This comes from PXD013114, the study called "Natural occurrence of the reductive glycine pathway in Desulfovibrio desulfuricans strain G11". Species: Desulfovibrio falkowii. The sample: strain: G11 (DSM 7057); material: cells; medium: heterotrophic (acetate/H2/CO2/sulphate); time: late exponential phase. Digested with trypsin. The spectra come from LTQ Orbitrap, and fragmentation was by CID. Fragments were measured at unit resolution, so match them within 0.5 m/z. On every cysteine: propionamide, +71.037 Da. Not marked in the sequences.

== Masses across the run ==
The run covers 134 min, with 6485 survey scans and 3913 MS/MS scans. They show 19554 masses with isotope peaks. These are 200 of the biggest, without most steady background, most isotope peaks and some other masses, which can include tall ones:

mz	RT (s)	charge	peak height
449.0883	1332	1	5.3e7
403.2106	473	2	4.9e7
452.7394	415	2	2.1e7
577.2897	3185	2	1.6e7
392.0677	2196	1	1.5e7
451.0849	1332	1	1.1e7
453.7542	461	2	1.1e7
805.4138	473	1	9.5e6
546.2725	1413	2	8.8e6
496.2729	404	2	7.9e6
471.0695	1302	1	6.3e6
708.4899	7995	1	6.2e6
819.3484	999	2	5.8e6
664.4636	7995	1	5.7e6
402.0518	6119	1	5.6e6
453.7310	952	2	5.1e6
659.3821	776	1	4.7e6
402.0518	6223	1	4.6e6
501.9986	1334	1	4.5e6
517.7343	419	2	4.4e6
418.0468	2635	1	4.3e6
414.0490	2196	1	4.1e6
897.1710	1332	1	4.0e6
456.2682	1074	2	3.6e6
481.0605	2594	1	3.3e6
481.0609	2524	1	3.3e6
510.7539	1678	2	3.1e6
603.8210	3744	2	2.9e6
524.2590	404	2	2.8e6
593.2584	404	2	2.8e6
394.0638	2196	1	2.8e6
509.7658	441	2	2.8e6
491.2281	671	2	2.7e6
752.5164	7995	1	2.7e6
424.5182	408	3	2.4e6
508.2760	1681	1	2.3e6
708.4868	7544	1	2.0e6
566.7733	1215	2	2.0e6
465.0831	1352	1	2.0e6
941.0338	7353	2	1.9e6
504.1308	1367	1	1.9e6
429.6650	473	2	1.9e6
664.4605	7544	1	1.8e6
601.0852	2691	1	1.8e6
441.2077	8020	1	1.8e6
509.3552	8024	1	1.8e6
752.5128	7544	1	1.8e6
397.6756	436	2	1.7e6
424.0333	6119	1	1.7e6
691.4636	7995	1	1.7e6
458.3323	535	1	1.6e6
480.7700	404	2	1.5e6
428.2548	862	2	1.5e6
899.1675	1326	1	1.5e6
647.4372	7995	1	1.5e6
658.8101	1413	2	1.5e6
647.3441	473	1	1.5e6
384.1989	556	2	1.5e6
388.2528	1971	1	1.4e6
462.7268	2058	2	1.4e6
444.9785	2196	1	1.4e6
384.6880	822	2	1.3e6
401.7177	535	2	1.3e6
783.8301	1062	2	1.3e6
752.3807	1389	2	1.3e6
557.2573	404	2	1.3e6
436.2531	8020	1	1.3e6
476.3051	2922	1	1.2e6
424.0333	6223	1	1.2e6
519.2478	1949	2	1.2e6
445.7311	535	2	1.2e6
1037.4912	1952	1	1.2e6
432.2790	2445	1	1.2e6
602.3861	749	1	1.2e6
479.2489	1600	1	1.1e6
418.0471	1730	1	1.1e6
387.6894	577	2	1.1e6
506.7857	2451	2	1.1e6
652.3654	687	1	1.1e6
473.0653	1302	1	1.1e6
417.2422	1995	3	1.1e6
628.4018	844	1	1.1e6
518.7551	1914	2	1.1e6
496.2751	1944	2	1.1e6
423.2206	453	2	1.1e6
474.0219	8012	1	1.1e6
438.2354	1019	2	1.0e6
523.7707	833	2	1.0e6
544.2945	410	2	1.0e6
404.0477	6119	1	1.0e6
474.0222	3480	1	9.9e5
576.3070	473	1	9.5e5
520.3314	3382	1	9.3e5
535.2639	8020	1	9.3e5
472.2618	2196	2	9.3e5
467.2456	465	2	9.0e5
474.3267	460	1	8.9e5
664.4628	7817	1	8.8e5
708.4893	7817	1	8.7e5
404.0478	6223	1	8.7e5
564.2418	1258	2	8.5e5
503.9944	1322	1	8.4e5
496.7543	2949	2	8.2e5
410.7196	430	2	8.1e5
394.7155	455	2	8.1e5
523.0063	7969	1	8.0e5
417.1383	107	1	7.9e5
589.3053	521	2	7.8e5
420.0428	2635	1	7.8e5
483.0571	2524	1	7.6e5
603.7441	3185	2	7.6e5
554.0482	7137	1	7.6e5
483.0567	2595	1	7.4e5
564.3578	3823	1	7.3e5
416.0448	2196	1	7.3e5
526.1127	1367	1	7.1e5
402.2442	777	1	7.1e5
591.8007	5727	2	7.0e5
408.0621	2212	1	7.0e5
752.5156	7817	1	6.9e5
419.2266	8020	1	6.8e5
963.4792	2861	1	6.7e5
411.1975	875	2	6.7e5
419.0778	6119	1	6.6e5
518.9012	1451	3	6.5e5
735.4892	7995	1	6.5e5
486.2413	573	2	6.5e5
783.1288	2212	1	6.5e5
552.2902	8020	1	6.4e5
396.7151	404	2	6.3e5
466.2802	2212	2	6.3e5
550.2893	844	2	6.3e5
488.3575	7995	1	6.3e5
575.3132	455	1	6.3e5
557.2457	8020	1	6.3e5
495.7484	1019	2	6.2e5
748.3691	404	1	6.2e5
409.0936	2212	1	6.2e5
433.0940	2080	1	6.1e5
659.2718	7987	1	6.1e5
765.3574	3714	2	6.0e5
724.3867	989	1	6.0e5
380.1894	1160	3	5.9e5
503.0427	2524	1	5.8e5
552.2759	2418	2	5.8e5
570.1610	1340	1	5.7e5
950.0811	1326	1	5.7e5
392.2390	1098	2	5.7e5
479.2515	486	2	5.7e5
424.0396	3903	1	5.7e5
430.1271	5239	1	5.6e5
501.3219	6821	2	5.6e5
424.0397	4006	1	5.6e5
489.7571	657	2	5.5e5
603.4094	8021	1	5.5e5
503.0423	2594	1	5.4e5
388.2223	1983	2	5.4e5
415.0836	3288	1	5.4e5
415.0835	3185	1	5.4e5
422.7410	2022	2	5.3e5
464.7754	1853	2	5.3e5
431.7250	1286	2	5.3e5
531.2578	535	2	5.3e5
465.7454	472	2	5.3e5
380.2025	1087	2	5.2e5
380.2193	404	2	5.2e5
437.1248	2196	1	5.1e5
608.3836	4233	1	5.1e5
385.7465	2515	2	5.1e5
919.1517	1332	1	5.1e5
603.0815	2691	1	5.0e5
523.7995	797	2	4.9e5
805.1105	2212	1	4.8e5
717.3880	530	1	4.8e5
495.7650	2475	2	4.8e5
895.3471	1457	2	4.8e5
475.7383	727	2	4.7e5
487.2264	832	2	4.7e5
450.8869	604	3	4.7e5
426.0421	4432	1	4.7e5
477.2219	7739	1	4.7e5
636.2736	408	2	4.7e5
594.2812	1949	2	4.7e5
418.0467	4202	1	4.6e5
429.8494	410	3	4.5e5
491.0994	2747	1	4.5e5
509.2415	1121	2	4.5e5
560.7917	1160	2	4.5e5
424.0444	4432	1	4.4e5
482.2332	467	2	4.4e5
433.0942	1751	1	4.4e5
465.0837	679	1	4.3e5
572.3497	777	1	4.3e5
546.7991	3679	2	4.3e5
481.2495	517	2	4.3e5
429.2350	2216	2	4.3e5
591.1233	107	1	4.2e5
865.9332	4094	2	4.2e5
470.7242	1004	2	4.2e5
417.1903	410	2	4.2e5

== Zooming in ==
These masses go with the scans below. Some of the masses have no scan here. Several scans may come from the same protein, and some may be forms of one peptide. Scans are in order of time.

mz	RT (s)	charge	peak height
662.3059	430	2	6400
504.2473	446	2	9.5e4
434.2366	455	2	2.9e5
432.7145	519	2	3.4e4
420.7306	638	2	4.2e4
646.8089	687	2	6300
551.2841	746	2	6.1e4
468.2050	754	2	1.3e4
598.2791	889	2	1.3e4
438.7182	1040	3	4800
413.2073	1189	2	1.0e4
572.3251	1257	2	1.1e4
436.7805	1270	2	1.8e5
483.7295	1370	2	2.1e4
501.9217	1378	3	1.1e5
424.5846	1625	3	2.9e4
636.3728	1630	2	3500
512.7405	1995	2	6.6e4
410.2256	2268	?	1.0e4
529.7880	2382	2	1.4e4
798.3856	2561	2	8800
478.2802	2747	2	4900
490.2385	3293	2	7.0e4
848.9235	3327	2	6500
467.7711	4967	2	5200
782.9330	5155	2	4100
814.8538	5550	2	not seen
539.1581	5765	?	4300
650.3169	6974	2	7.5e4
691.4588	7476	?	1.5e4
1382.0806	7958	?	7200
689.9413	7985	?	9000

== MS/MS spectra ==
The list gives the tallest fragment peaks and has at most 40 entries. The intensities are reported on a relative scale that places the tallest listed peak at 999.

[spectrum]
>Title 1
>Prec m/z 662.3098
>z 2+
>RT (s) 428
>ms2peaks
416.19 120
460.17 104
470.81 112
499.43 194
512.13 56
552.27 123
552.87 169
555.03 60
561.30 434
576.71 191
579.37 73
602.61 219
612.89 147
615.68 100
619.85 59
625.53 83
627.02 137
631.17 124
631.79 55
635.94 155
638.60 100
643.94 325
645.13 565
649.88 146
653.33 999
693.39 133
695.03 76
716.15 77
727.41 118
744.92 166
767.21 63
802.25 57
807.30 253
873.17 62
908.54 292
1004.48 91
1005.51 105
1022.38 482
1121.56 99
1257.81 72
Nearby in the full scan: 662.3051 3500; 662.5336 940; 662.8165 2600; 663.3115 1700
Best hit: TTVNTNNSSTER (0.98)
From: Transcriptional regulator NanR (nanR, A0ABQ0E8U5)
Labelled peaks: 416.19 is b4; 512.13 is y9 2+; 552.27 is y10-H2O 2+; 561.30 is y10 2+; 579.37 is y5; 631.17 is b6; 653.33 is p-H2O 2+; 693.39 is y6; 727.41 is b7-H2O; 807.30 is y7; 908.54 is y8; 1004.48 is y9-H2O; 1022.38 is y9; 1121.56 is y10

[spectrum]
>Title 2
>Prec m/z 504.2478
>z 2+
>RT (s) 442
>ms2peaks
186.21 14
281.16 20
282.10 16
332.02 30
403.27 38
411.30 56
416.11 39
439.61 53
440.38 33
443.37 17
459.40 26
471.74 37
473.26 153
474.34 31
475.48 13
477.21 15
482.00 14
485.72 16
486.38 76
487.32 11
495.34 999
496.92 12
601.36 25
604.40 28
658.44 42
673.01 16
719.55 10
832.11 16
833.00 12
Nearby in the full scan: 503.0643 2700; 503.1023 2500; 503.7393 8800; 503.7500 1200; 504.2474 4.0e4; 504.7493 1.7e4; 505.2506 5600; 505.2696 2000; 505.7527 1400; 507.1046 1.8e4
Best hit: EGYGKGPSGR (0.99)
From: Large ribosomal subunit protein bL25 (rplY, A0ABQ0E720)
Labelled peaks: 332.02 is b3-H2O; 411.30 is y8 2+; 416.11 is y4; 439.61 is y9 2+; 473.26 is y5; 474.34 is y5 M+1; 495.34 is p-H2O 2+; 601.36 is y6; 658.44 is y7

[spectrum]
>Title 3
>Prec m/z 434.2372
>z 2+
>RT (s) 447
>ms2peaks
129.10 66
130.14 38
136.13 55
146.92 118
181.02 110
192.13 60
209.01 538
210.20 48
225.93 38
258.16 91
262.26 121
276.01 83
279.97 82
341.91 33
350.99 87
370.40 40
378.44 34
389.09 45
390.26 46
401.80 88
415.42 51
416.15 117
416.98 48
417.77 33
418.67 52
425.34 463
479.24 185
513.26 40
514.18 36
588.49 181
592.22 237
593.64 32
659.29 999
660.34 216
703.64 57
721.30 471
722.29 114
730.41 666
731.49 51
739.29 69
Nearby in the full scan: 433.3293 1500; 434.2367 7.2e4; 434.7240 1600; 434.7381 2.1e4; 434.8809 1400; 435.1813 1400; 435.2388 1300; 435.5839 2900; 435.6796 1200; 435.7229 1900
Best hit: HAAAQLEK (0.99)
From: Large ribosomal subunit protein uL29 (rpmC, A0ABQ0E9A6)
Labelled peaks: 129.10 is y1-H2O; 146.92 is y1; 181.02 is a2; 209.01 is b2; 258.16 is y2-H2O; 276.01 is y2; 279.97 is b3; 350.99 is b4; 389.09 is y3; 425.34 is p-H2O 2+; 479.24 is b5; 588.49 is y5; 592.22 is b6; 659.29 is y6; 660.34 is y6 M+1; 721.30 is b7; 722.29 is b7 M+1; 730.41 is y7; 731.49 is y7 M+1

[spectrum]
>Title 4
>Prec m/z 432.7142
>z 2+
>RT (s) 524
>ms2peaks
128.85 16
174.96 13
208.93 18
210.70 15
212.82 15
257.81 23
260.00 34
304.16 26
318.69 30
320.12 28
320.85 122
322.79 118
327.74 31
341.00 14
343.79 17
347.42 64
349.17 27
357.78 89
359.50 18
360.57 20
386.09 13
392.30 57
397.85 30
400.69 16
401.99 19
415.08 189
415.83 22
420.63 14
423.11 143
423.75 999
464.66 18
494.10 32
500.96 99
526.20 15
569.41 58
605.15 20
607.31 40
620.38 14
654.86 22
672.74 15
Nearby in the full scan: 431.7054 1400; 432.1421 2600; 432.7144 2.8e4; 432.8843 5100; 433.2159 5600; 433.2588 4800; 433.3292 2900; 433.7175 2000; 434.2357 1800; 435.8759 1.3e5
Best hit: QELM(ox)TAR (0.45); or none of these (0.55)
From: Large ribosomal subunit protein uL29 (rpmC, A0ABQ0E9A6), if the peptide is right
Labelled peaks: 304.16 is y5 2+; 423.75 is p-H2O 2+; 494.10 is y4; 500.96 is b4-NH3; 607.31 is y5

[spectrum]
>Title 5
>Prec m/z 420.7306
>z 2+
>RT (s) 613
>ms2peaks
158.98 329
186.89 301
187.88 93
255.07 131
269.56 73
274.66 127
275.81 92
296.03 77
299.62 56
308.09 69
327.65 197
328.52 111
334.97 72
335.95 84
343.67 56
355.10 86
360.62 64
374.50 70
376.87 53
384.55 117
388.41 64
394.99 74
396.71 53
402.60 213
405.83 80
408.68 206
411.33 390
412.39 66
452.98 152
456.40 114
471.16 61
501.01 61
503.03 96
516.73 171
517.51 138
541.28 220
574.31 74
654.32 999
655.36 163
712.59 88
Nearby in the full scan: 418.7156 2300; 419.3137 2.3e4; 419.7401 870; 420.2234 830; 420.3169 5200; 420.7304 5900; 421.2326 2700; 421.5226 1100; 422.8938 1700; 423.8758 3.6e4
Best hit: SVIDAHAK (0.95)
From: Small ribosomal subunit protein uS15 (rpsO, A0ABQ0EBW2)
Labelled peaks: 158.98 is a2; 186.89 is b2; 327.65 is y6 2+; 355.10 is y3; 411.33 is p-H2O 2+; 541.28 is y5; 654.32 is y6; 655.36 is y6 M+1

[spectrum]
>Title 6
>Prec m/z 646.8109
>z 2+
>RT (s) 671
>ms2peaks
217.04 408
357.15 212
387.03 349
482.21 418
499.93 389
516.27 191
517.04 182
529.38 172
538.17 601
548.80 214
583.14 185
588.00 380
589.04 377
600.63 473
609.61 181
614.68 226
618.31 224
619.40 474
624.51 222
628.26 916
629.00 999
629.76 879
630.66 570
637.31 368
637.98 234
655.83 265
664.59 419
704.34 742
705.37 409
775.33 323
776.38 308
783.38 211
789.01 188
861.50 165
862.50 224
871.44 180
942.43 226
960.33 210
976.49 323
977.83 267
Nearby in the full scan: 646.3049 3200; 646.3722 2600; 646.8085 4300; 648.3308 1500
Best hit: unassigned

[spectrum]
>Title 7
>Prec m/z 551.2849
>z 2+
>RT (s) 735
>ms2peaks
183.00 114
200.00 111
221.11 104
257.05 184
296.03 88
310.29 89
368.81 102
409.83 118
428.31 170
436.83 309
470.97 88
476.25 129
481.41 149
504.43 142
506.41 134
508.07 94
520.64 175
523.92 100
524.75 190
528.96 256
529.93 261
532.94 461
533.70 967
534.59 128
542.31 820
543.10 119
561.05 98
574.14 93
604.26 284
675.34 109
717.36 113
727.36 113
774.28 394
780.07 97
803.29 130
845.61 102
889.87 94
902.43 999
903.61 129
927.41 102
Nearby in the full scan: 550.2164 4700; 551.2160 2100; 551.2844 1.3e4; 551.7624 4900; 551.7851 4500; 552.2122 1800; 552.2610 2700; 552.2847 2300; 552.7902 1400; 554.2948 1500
Best hit: AQGAGIQTAER (0.99)
From: NifB/NifX family molybdenum-iron cluster-binding protein (Defa_03290, A0ABQ0E5B5)
Labelled peaks: 183.00 is b2-NH3; 200.00 is b2; 257.05 is b3; 476.25 is y4; 542.31 is p-H2O 2+; 604.26 is y5; 717.36 is y6; 727.36 is b8; 774.28 is y7; 902.43 is y9; 903.61 is y9 M+1; 927.41 is b10

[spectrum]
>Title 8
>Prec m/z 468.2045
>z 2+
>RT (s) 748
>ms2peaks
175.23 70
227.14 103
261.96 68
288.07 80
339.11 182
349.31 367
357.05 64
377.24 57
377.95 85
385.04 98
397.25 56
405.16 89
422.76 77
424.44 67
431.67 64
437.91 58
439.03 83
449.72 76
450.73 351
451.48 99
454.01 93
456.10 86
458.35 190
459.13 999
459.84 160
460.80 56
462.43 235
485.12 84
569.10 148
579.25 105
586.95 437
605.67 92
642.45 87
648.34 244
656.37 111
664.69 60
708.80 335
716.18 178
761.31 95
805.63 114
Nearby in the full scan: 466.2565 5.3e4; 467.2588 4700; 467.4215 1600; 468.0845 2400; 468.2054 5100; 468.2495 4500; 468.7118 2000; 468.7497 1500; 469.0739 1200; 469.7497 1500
Best hit: DGDDALSSR (0.98)
From: ATP synthase subunit delta (atpH, A0ABQ0ECV5)
Labelled peaks: 175.23 is y1; 261.96 is y2; 288.07 is b3; 349.31 is y3; 385.04 is b4-H2O; 456.10 is b5-H2O; 459.13 is p-H2O 2+; 462.43 is y4; 569.10 is b6-H2O; 586.95 is b6; 648.34 is y6; 656.37 is b7-H2O; 761.31 is b8

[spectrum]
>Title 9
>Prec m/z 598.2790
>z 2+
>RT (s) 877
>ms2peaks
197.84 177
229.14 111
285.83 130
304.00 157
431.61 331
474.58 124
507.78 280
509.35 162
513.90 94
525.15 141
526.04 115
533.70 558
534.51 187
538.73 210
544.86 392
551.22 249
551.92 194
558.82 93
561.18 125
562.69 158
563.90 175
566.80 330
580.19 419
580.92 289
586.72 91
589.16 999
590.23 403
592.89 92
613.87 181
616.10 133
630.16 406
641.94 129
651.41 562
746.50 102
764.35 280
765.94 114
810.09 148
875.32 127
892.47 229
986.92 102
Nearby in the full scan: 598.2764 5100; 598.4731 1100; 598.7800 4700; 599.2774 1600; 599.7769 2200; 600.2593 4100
Best hit: (ac)-SCQISCKSR (0.98)
From: Keratin, type II cytoskeletal 2 epidermal (KRT2, P35908, Homo sapiens) (or a close relative), a common contaminant
Labelled peaks: 285.83 is b2-H2O; 304.00 is b2; 533.70 is y8 2+; 589.16 is p-H2O 2+; 651.41 is y5; 764.35 is y6; 875.32 is y7-NH3; 892.47 is y7

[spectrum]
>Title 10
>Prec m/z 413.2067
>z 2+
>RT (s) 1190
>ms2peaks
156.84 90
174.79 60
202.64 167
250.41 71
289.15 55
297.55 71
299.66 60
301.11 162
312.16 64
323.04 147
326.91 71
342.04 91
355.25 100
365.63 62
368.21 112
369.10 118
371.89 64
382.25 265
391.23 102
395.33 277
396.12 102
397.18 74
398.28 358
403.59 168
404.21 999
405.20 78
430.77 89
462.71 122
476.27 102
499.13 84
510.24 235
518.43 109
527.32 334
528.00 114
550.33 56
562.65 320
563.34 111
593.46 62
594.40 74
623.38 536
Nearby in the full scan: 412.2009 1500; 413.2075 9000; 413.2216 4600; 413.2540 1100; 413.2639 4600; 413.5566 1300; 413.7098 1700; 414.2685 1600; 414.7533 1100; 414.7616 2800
Best hit: TTLYDGR (0.90)
From: DNA-directed RNA polymerase subunit beta (rpoB, A0ABQ0E627)
Labelled peaks: 312.16 is y5 2+; 404.21 is p-H2O 2+; 510.24 is y4; 594.40 is b5; 623.38 is y5

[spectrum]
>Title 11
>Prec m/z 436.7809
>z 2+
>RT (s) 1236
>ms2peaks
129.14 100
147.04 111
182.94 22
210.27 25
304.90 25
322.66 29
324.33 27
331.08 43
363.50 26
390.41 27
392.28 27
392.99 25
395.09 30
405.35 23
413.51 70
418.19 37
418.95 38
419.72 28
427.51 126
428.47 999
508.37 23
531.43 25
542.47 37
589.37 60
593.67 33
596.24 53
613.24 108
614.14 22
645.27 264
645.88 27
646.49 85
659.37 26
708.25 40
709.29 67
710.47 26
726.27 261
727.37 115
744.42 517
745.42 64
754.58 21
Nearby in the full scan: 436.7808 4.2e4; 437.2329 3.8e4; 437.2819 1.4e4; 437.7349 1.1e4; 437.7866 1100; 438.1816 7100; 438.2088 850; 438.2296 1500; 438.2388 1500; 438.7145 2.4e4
Best hit: KVNSIAIK (0.99)
From: Dissimilatory-type sulfite reductase subunit beta (dsrB_1, A0ABQ0E8Y1)
Labelled peaks: 129.14 is y1-H2O; 147.04 is y1; 331.08 is y3; 427.51 is p-H2O 2+; 596.24 is b6-NH3; 613.24 is b6; 614.14 is b6 M+1; 645.27 is y6; 708.25 is b7-H2O; 709.29 is b7-NH3; 710.47 is b7-NH3 M+1; 726.27 is b7; 727.37 is b7 M+1; 744.42 is y7; 745.42 is y7 M+1

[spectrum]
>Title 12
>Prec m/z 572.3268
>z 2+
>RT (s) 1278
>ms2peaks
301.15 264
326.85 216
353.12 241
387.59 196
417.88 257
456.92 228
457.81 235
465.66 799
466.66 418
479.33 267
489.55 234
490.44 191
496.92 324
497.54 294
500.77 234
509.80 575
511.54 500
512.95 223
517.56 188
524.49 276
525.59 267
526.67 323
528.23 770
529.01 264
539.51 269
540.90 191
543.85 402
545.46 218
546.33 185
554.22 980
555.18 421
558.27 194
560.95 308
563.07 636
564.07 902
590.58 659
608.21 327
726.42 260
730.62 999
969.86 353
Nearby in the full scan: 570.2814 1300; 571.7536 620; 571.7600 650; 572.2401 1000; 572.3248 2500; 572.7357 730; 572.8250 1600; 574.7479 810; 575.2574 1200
Best hit: VNSIAIKNER (0.95)
From: Dissimilatory-type sulfite reductase subunit beta (dsrB_1, A0ABQ0E8Y1)
Labelled peaks: 301.15 is b3; 563.07 is p-H2O 2+; 726.42 is b7; 730.62 is y6

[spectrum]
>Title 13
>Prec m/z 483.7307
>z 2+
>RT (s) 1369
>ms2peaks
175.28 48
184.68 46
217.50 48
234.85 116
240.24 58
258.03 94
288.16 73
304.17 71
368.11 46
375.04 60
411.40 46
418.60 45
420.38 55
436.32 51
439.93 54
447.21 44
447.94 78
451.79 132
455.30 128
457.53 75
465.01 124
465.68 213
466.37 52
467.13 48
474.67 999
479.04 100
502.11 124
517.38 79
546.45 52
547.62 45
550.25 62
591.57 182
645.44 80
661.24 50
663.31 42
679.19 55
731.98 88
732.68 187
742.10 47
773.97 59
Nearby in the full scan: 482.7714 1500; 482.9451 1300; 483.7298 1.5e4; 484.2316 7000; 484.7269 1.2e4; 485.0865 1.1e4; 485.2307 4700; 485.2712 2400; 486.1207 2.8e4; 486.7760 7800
Best hit: SM(ox)SVEELR (0.98)
From: Large ribosomal subunit protein uL29 (rpmC, A0ABQ0E9A6)
Labelled peaks: 234.85 is b2; 288.16 is y2; 304.17 is b3-H2O; 474.67 is p-H2O 2+; 550.25 is b5; 645.44 is y5; 661.24 is b6-H2O; 679.19 is b6

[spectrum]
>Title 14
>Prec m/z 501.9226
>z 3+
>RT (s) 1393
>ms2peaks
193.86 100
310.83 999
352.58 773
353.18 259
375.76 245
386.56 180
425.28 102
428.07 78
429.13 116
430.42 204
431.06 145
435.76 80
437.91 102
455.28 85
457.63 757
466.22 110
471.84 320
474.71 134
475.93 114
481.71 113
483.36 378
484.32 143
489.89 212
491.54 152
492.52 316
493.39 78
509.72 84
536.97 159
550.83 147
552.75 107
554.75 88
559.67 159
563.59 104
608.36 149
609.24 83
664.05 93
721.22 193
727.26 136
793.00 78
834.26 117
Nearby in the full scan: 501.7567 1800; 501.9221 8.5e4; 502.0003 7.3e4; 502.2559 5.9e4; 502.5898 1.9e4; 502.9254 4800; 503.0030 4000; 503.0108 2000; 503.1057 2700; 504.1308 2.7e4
Best hit: IYTSGAASPAQAPNR (0.90)
From: NifB/NifX family molybdenum-iron cluster-binding protein (Defa_03290, A0ABQ0E5B5)
Labelled peaks: 193.86 is y3 2+; 550.83 is b12-H2O 2+; 559.67 is b12 2+; 608.36 is b13 2+

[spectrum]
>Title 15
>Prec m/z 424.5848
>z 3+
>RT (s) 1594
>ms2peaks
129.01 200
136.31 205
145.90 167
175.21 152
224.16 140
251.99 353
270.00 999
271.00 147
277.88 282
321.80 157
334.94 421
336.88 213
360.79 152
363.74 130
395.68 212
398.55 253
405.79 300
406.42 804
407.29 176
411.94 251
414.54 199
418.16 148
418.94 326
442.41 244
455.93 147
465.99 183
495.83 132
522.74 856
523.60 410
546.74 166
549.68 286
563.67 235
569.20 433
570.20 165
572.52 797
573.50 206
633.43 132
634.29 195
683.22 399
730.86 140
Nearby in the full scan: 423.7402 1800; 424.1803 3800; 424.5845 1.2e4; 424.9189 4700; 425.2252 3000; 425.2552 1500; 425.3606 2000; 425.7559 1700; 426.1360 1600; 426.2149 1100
Best hit: KVNSIAIKNER (0.99)
From: Dissimilatory-type sulfite reductase subunit beta (dsrB_1, A0ABQ0E8Y1)
Labelled peaks: 175.21 is y1; 363.74 is b7 2+; 418.16 is y3; 465.99 is y8 2+; 522.74 is y9 2+; 549.68 is b10 2+; 572.52 is y10 2+

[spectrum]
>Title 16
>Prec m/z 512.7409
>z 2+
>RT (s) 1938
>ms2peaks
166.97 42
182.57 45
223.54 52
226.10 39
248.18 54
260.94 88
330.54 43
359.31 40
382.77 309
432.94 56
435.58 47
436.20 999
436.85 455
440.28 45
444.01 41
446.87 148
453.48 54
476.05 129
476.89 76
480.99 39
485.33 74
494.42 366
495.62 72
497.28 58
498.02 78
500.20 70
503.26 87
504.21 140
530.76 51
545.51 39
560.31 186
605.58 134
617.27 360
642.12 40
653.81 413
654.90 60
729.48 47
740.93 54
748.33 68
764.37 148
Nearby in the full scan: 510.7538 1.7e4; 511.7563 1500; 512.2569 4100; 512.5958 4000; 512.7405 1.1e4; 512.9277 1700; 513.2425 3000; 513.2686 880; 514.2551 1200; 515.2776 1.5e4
Best hit: EMFGGPGTTK (0.99)
From: Cupin domain-containing protein (Defa_25170, A0ABQ0EBG0)
Labelled peaks: 248.18 is y2; 260.94 is b2; 382.77 is y8 2+; 485.33 is y5-H2O; 503.26 is y5; 560.31 is y6; 617.27 is y7; 764.37 is y8

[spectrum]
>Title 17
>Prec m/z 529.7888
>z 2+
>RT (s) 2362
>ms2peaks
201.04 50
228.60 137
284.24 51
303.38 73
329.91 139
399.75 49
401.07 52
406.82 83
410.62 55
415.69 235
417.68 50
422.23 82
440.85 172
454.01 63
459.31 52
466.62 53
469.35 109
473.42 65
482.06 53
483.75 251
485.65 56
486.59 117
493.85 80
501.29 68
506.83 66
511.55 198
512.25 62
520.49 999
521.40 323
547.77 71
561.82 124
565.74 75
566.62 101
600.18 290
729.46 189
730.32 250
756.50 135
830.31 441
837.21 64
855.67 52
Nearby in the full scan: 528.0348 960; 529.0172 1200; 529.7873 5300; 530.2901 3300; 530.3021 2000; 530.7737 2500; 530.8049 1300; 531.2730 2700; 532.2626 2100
Best hit: DLTEPTVVGK (0.99)
From: Quinone-interacting membrane-bound oxidoreductase complex subunit QmoC (qmoC, A0ABQ0E4H3)
Labelled peaks: 201.04 is a2; 303.38 is y3; 329.91 is b3; 406.82 is y8-H2O 2+; 415.69 is y8 2+; 459.31 is b4; 520.49 is p-H2O 2+; 600.18 is y6; 729.46 is y7; 756.50 is b7; 830.31 is y8

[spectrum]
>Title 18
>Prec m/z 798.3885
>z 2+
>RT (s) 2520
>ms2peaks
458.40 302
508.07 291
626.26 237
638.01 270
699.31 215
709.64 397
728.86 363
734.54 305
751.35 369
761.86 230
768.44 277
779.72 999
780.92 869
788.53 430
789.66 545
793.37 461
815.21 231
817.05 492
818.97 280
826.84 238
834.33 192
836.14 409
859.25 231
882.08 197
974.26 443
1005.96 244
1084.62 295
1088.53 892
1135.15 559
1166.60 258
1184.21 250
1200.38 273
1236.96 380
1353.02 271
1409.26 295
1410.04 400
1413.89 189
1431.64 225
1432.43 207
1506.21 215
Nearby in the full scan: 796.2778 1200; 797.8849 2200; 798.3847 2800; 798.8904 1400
Best hit: GQGTYNDNGTEVLVK isolated at M+1 (0.95)
From: Cupin domain-containing protein (Defa_25170, A0ABQ0EBG0)
Labelled peaks: 458.40 is y4; 626.26 is y11 2+; 788.53 is p-H2O 2+; 859.25 is y8; 974.26 is y9; 1088.53 is y10; 1353.02 is y12; 1410.04 is y13; 1431.64 is b14-NH3

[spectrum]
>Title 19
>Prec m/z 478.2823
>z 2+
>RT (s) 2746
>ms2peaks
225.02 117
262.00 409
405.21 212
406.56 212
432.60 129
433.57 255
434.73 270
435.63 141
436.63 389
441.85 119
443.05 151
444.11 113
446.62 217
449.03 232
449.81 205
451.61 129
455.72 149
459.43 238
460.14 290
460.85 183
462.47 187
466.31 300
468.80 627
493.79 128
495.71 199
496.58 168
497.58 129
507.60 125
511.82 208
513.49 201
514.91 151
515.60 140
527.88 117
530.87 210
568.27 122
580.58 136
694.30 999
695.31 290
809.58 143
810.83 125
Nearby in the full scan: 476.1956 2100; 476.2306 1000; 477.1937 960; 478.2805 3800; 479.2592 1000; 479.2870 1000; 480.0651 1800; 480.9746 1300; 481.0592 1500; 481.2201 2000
Best hit: RLPVLDDK (0.80); or none of these (0.20)
From: CBS domain-containing protein (Defa_02760, A0ABQ0E4Y0), if the peptide is right
Labelled peaks: 262.00 is y2; 466.31 is b4; 468.80 is p-H2O 2+; 694.30 is b6; 695.31 is b6 M+1

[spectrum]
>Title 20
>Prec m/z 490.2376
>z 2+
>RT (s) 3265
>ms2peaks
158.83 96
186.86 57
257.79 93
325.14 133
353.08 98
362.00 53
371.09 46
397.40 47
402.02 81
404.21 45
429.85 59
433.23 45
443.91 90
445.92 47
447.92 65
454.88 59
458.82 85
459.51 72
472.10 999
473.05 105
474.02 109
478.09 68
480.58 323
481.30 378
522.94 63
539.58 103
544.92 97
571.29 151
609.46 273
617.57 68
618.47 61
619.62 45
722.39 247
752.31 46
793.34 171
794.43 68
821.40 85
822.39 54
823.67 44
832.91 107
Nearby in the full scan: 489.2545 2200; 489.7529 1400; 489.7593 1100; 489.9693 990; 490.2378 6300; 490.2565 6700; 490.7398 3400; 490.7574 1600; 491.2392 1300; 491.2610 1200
Best hit: ADALEGFEK (0.90)
From: Cupin domain-containing protein (Defa_25170, A0ABQ0EBG0)
Labelled peaks: 186.86 is b2; 353.08 is b4-H2O; 371.09 is b4; 397.40 is y7 2+; 454.88 is y8 2+; 481.30 is p-H2O 2+; 609.46 is y5; 722.39 is y6; 793.34 is y7; 794.43 is y7 M+1

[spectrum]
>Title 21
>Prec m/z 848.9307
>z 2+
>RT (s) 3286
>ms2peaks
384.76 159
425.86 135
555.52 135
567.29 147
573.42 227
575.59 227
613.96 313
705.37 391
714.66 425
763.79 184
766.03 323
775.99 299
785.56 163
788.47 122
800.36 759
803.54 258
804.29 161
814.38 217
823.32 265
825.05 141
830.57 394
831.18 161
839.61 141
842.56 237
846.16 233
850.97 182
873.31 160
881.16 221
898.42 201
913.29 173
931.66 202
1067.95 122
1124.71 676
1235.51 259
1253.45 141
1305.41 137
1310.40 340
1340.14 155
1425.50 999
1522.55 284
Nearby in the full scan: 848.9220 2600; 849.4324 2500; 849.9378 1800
Best hit: VAVSSEGPGLDAQVDPR (0.99)
From: NifB/NifX family molybdenum-iron cluster-binding protein (Defa_03290, A0ABQ0E5B5)
Labelled peaks: 613.96 is y5; 705.37 is y14-H2O 2+; 714.66 is y14 2+; 763.79 is y15 2+; 800.36 is y7; 839.61 is p-H2O 2+; 913.29 is y8; 1124.71 is y11; 1235.51 is y12-H2O; 1253.45 is y12; 1310.40 is b14; 1425.50 is b15; 1522.55 is b16

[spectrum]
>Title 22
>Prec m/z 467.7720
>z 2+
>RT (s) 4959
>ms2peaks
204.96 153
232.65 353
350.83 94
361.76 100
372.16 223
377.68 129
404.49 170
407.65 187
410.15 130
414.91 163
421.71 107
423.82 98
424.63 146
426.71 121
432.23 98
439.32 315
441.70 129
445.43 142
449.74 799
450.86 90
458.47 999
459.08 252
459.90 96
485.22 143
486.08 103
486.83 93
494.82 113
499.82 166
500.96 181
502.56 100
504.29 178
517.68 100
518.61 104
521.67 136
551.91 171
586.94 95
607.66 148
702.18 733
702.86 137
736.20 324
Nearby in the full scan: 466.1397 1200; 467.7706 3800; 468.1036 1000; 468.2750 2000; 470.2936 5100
Best hit: TMSITLIR (0.75); or none of these (0.25)
From: Dissimilatory-type sulfite reductase subunit beta (dsrB_1, A0ABQ0E8Y1), if the peptide is right
Labelled peaks: 204.96 is a2; 232.65 is b2; 414.91 is b4-H2O; 458.47 is p-H2O 2+; 702.18 is y6

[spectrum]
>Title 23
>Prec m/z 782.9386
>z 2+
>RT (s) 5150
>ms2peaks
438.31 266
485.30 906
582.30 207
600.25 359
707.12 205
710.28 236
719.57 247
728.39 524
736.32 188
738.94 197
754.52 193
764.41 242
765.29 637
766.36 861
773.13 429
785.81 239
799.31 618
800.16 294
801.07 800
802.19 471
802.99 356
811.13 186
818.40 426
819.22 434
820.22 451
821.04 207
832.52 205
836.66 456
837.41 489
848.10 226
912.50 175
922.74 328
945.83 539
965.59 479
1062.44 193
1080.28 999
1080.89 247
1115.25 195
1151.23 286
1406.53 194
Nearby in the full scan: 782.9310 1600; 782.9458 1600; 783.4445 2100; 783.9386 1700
Best hit: GENISVQAPALPLQK (0.90)
From: Large ribosomal subunit protein bL25 (rplY, A0ABQ0E720)
Labelled peaks: 485.30 is y4; 582.30 is b6-H2O; 600.25 is b6; 710.28 is b7-H2O; 728.39 is b7; 754.52 is y14 2+; 766.36 is y7; 799.31 is b8; 800.16 is b8 M+1; 837.41 is y8; 965.59 is y9; 1062.44 is b11-H2O; 1080.28 is b11

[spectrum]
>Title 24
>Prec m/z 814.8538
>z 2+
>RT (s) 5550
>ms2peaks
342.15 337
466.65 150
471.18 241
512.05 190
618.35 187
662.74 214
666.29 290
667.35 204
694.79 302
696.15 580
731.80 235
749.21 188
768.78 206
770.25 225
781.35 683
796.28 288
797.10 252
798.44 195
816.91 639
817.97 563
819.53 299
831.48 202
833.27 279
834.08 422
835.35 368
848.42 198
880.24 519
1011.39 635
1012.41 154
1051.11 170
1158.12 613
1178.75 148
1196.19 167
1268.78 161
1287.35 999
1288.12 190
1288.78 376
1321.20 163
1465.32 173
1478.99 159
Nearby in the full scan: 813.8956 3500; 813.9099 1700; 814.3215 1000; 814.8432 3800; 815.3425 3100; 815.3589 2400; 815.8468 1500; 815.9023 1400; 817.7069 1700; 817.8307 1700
Best hit: NNIEFMVDSEDGMK (0.90)
From: Dissimilatory-type sulfite reductase subunit beta (dsrB_1, A0ABQ0E8Y1)
Labelled peaks: 342.15 is b3; 471.18 is b4; 618.35 is b5; 666.29 is y6; 749.21 is b6; 781.35 is y7; 831.48 is b7-NH3; 848.42 is b7; 880.24 is y8; 1011.39 is y9; 1012.41 is y9 M+1; 1158.12 is y10; 1287.35 is y11

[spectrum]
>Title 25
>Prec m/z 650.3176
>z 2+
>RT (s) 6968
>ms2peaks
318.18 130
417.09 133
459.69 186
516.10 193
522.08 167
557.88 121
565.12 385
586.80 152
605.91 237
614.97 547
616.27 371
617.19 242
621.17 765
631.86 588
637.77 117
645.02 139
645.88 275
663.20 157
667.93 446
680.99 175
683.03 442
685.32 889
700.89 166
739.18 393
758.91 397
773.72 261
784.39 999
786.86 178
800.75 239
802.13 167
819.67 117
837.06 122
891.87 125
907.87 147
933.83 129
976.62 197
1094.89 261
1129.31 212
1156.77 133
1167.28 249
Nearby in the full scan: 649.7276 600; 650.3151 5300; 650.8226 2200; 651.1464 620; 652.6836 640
Best hit: AVMDVVFEDFK (0.98)
From: Dissimilatory-type sulfite reductase subunit beta (dsrB_1, A0ABQ0E8Y1)
Labelled peaks: 417.09 is b4; 516.10 is b5; 565.12 is y9 2+; 614.97 is y10 2+ or b6; 685.32 is y5; 784.39 is y6; 1129.31 is y9

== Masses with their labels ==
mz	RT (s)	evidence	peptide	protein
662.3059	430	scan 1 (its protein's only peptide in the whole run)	TTVNTNNSSTER	nanR (rests on one peptide)
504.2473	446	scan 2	EGYGKGPSGR	rplY
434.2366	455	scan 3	HAAAQLEK	rpmC
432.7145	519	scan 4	QELM(ox)TAR (only a guess)	rpmC, if the peptide is right
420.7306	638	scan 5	SVIDAHAK	rpsO
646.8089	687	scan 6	not assigned	-
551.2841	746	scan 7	AQGAGIQTAER	NifB/NifX family molybdenum-iron cluster-binding protein (A0ABQ0E5B5)
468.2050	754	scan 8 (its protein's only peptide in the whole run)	DGDDALSSR	atpH (rests on one peptide)
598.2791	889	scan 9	(ac)-SCQISCKSR	KRT2 of Homo sapiens (or a close relative), a contaminant
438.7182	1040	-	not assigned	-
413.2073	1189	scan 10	TTLYDGR	rpoB
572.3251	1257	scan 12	VNSIAIKNER	Dissimilatory-type sulfite reductase subunit beta (A0ABQ0E8Y1)
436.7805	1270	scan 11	KVNSIAIK	Dissimilatory-type sulfite reductase subunit beta (A0ABQ0E8Y1)
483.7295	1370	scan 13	SM(ox)SVEELR	rpmC
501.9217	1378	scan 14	IYTSGAASPAQAPNR	NifB/NifX family molybdenum-iron cluster-binding protein (A0ABQ0E5B5)
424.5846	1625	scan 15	KVNSIAIKNER	Dissimilatory-type sulfite reductase subunit beta (A0ABQ0E8Y1)
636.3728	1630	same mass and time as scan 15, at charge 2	KVNSIAIKNER	Dissimilatory-type sulfite reductase subunit beta (A0ABQ0E8Y1)
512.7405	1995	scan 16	EMFGGPGTTK	Cupin domain-containing protein (A0ABQ0EBG0)
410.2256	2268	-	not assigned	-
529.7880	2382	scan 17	DLTEPTVVGK	qmoC
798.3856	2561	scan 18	GQGTYNDNGTEVLVK isolated at M+1	Cupin domain-containing protein (A0ABQ0EBG0)
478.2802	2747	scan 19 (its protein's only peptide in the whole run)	RLPVLDDK (uncertain)	CBS domain-containing protein (A0ABQ0E4Y0), if the peptide is right (rests on one peptide)
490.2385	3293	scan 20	ADALEGFEK	Cupin domain-containing protein (A0ABQ0EBG0)
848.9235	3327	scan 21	VAVSSEGPGLDAQVDPR	NifB/NifX family molybdenum-iron cluster-binding protein (A0ABQ0E5B5)
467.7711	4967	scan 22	TMSITLIR (uncertain)	Dissimilatory-type sulfite reductase subunit beta (A0ABQ0E8Y1), if the peptide is right
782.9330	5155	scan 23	GENISVQAPALPLQK	rplY
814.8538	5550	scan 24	NNIEFMVDSEDGMK	Dissimilatory-type sulfite reductase subunit beta (A0ABQ0E8Y1)
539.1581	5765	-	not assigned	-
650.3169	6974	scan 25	AVMDVVFEDFK	Dissimilatory-type sulfite reductase subunit beta (A0ABQ0E8Y1)
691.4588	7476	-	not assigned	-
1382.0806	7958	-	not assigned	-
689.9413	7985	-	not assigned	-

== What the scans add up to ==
- Scans 2 and 23: 2 peptides of Large ribosomal subunit protein bL25 (rplY, A0ABQ0E720). These scans cover residues 13-22 and 38-52 of its 199 residues.
- Scans 3 and 13: 2 peptides of Large ribosomal subunit protein uL29 (rpmC, A0ABQ0E9A6). These scans cover residues 20-27 and 44-51 of its 76 residues. Scan 4 may belong here too.
- Scans 7, 14 and 21: 3 peptides of NifB/NifX family molybdenum-iron cluster-binding protein (Defa_03290, A0ABQ0E5B5). These scans cover residues 3-19, 48-58 and 102-116 of its 116 residues.
- Scans 11, 12, 15, 24 and 25: 5 peptides of Dissimilatory-type sulfite reductase subunit beta (dsrB_1, A0ABQ0E8Y1). These scans cover residues 99-112, 164-174 and 247-257 of its 381 residues. Scan 22 may belong here too.
- Scans 16, 18 and 20: 3 peptides of Cupin domain-containing protein (Defa_25170, A0ABQ0EBG0). These scans cover residues 5-23 and 68-82 of its 115 residues.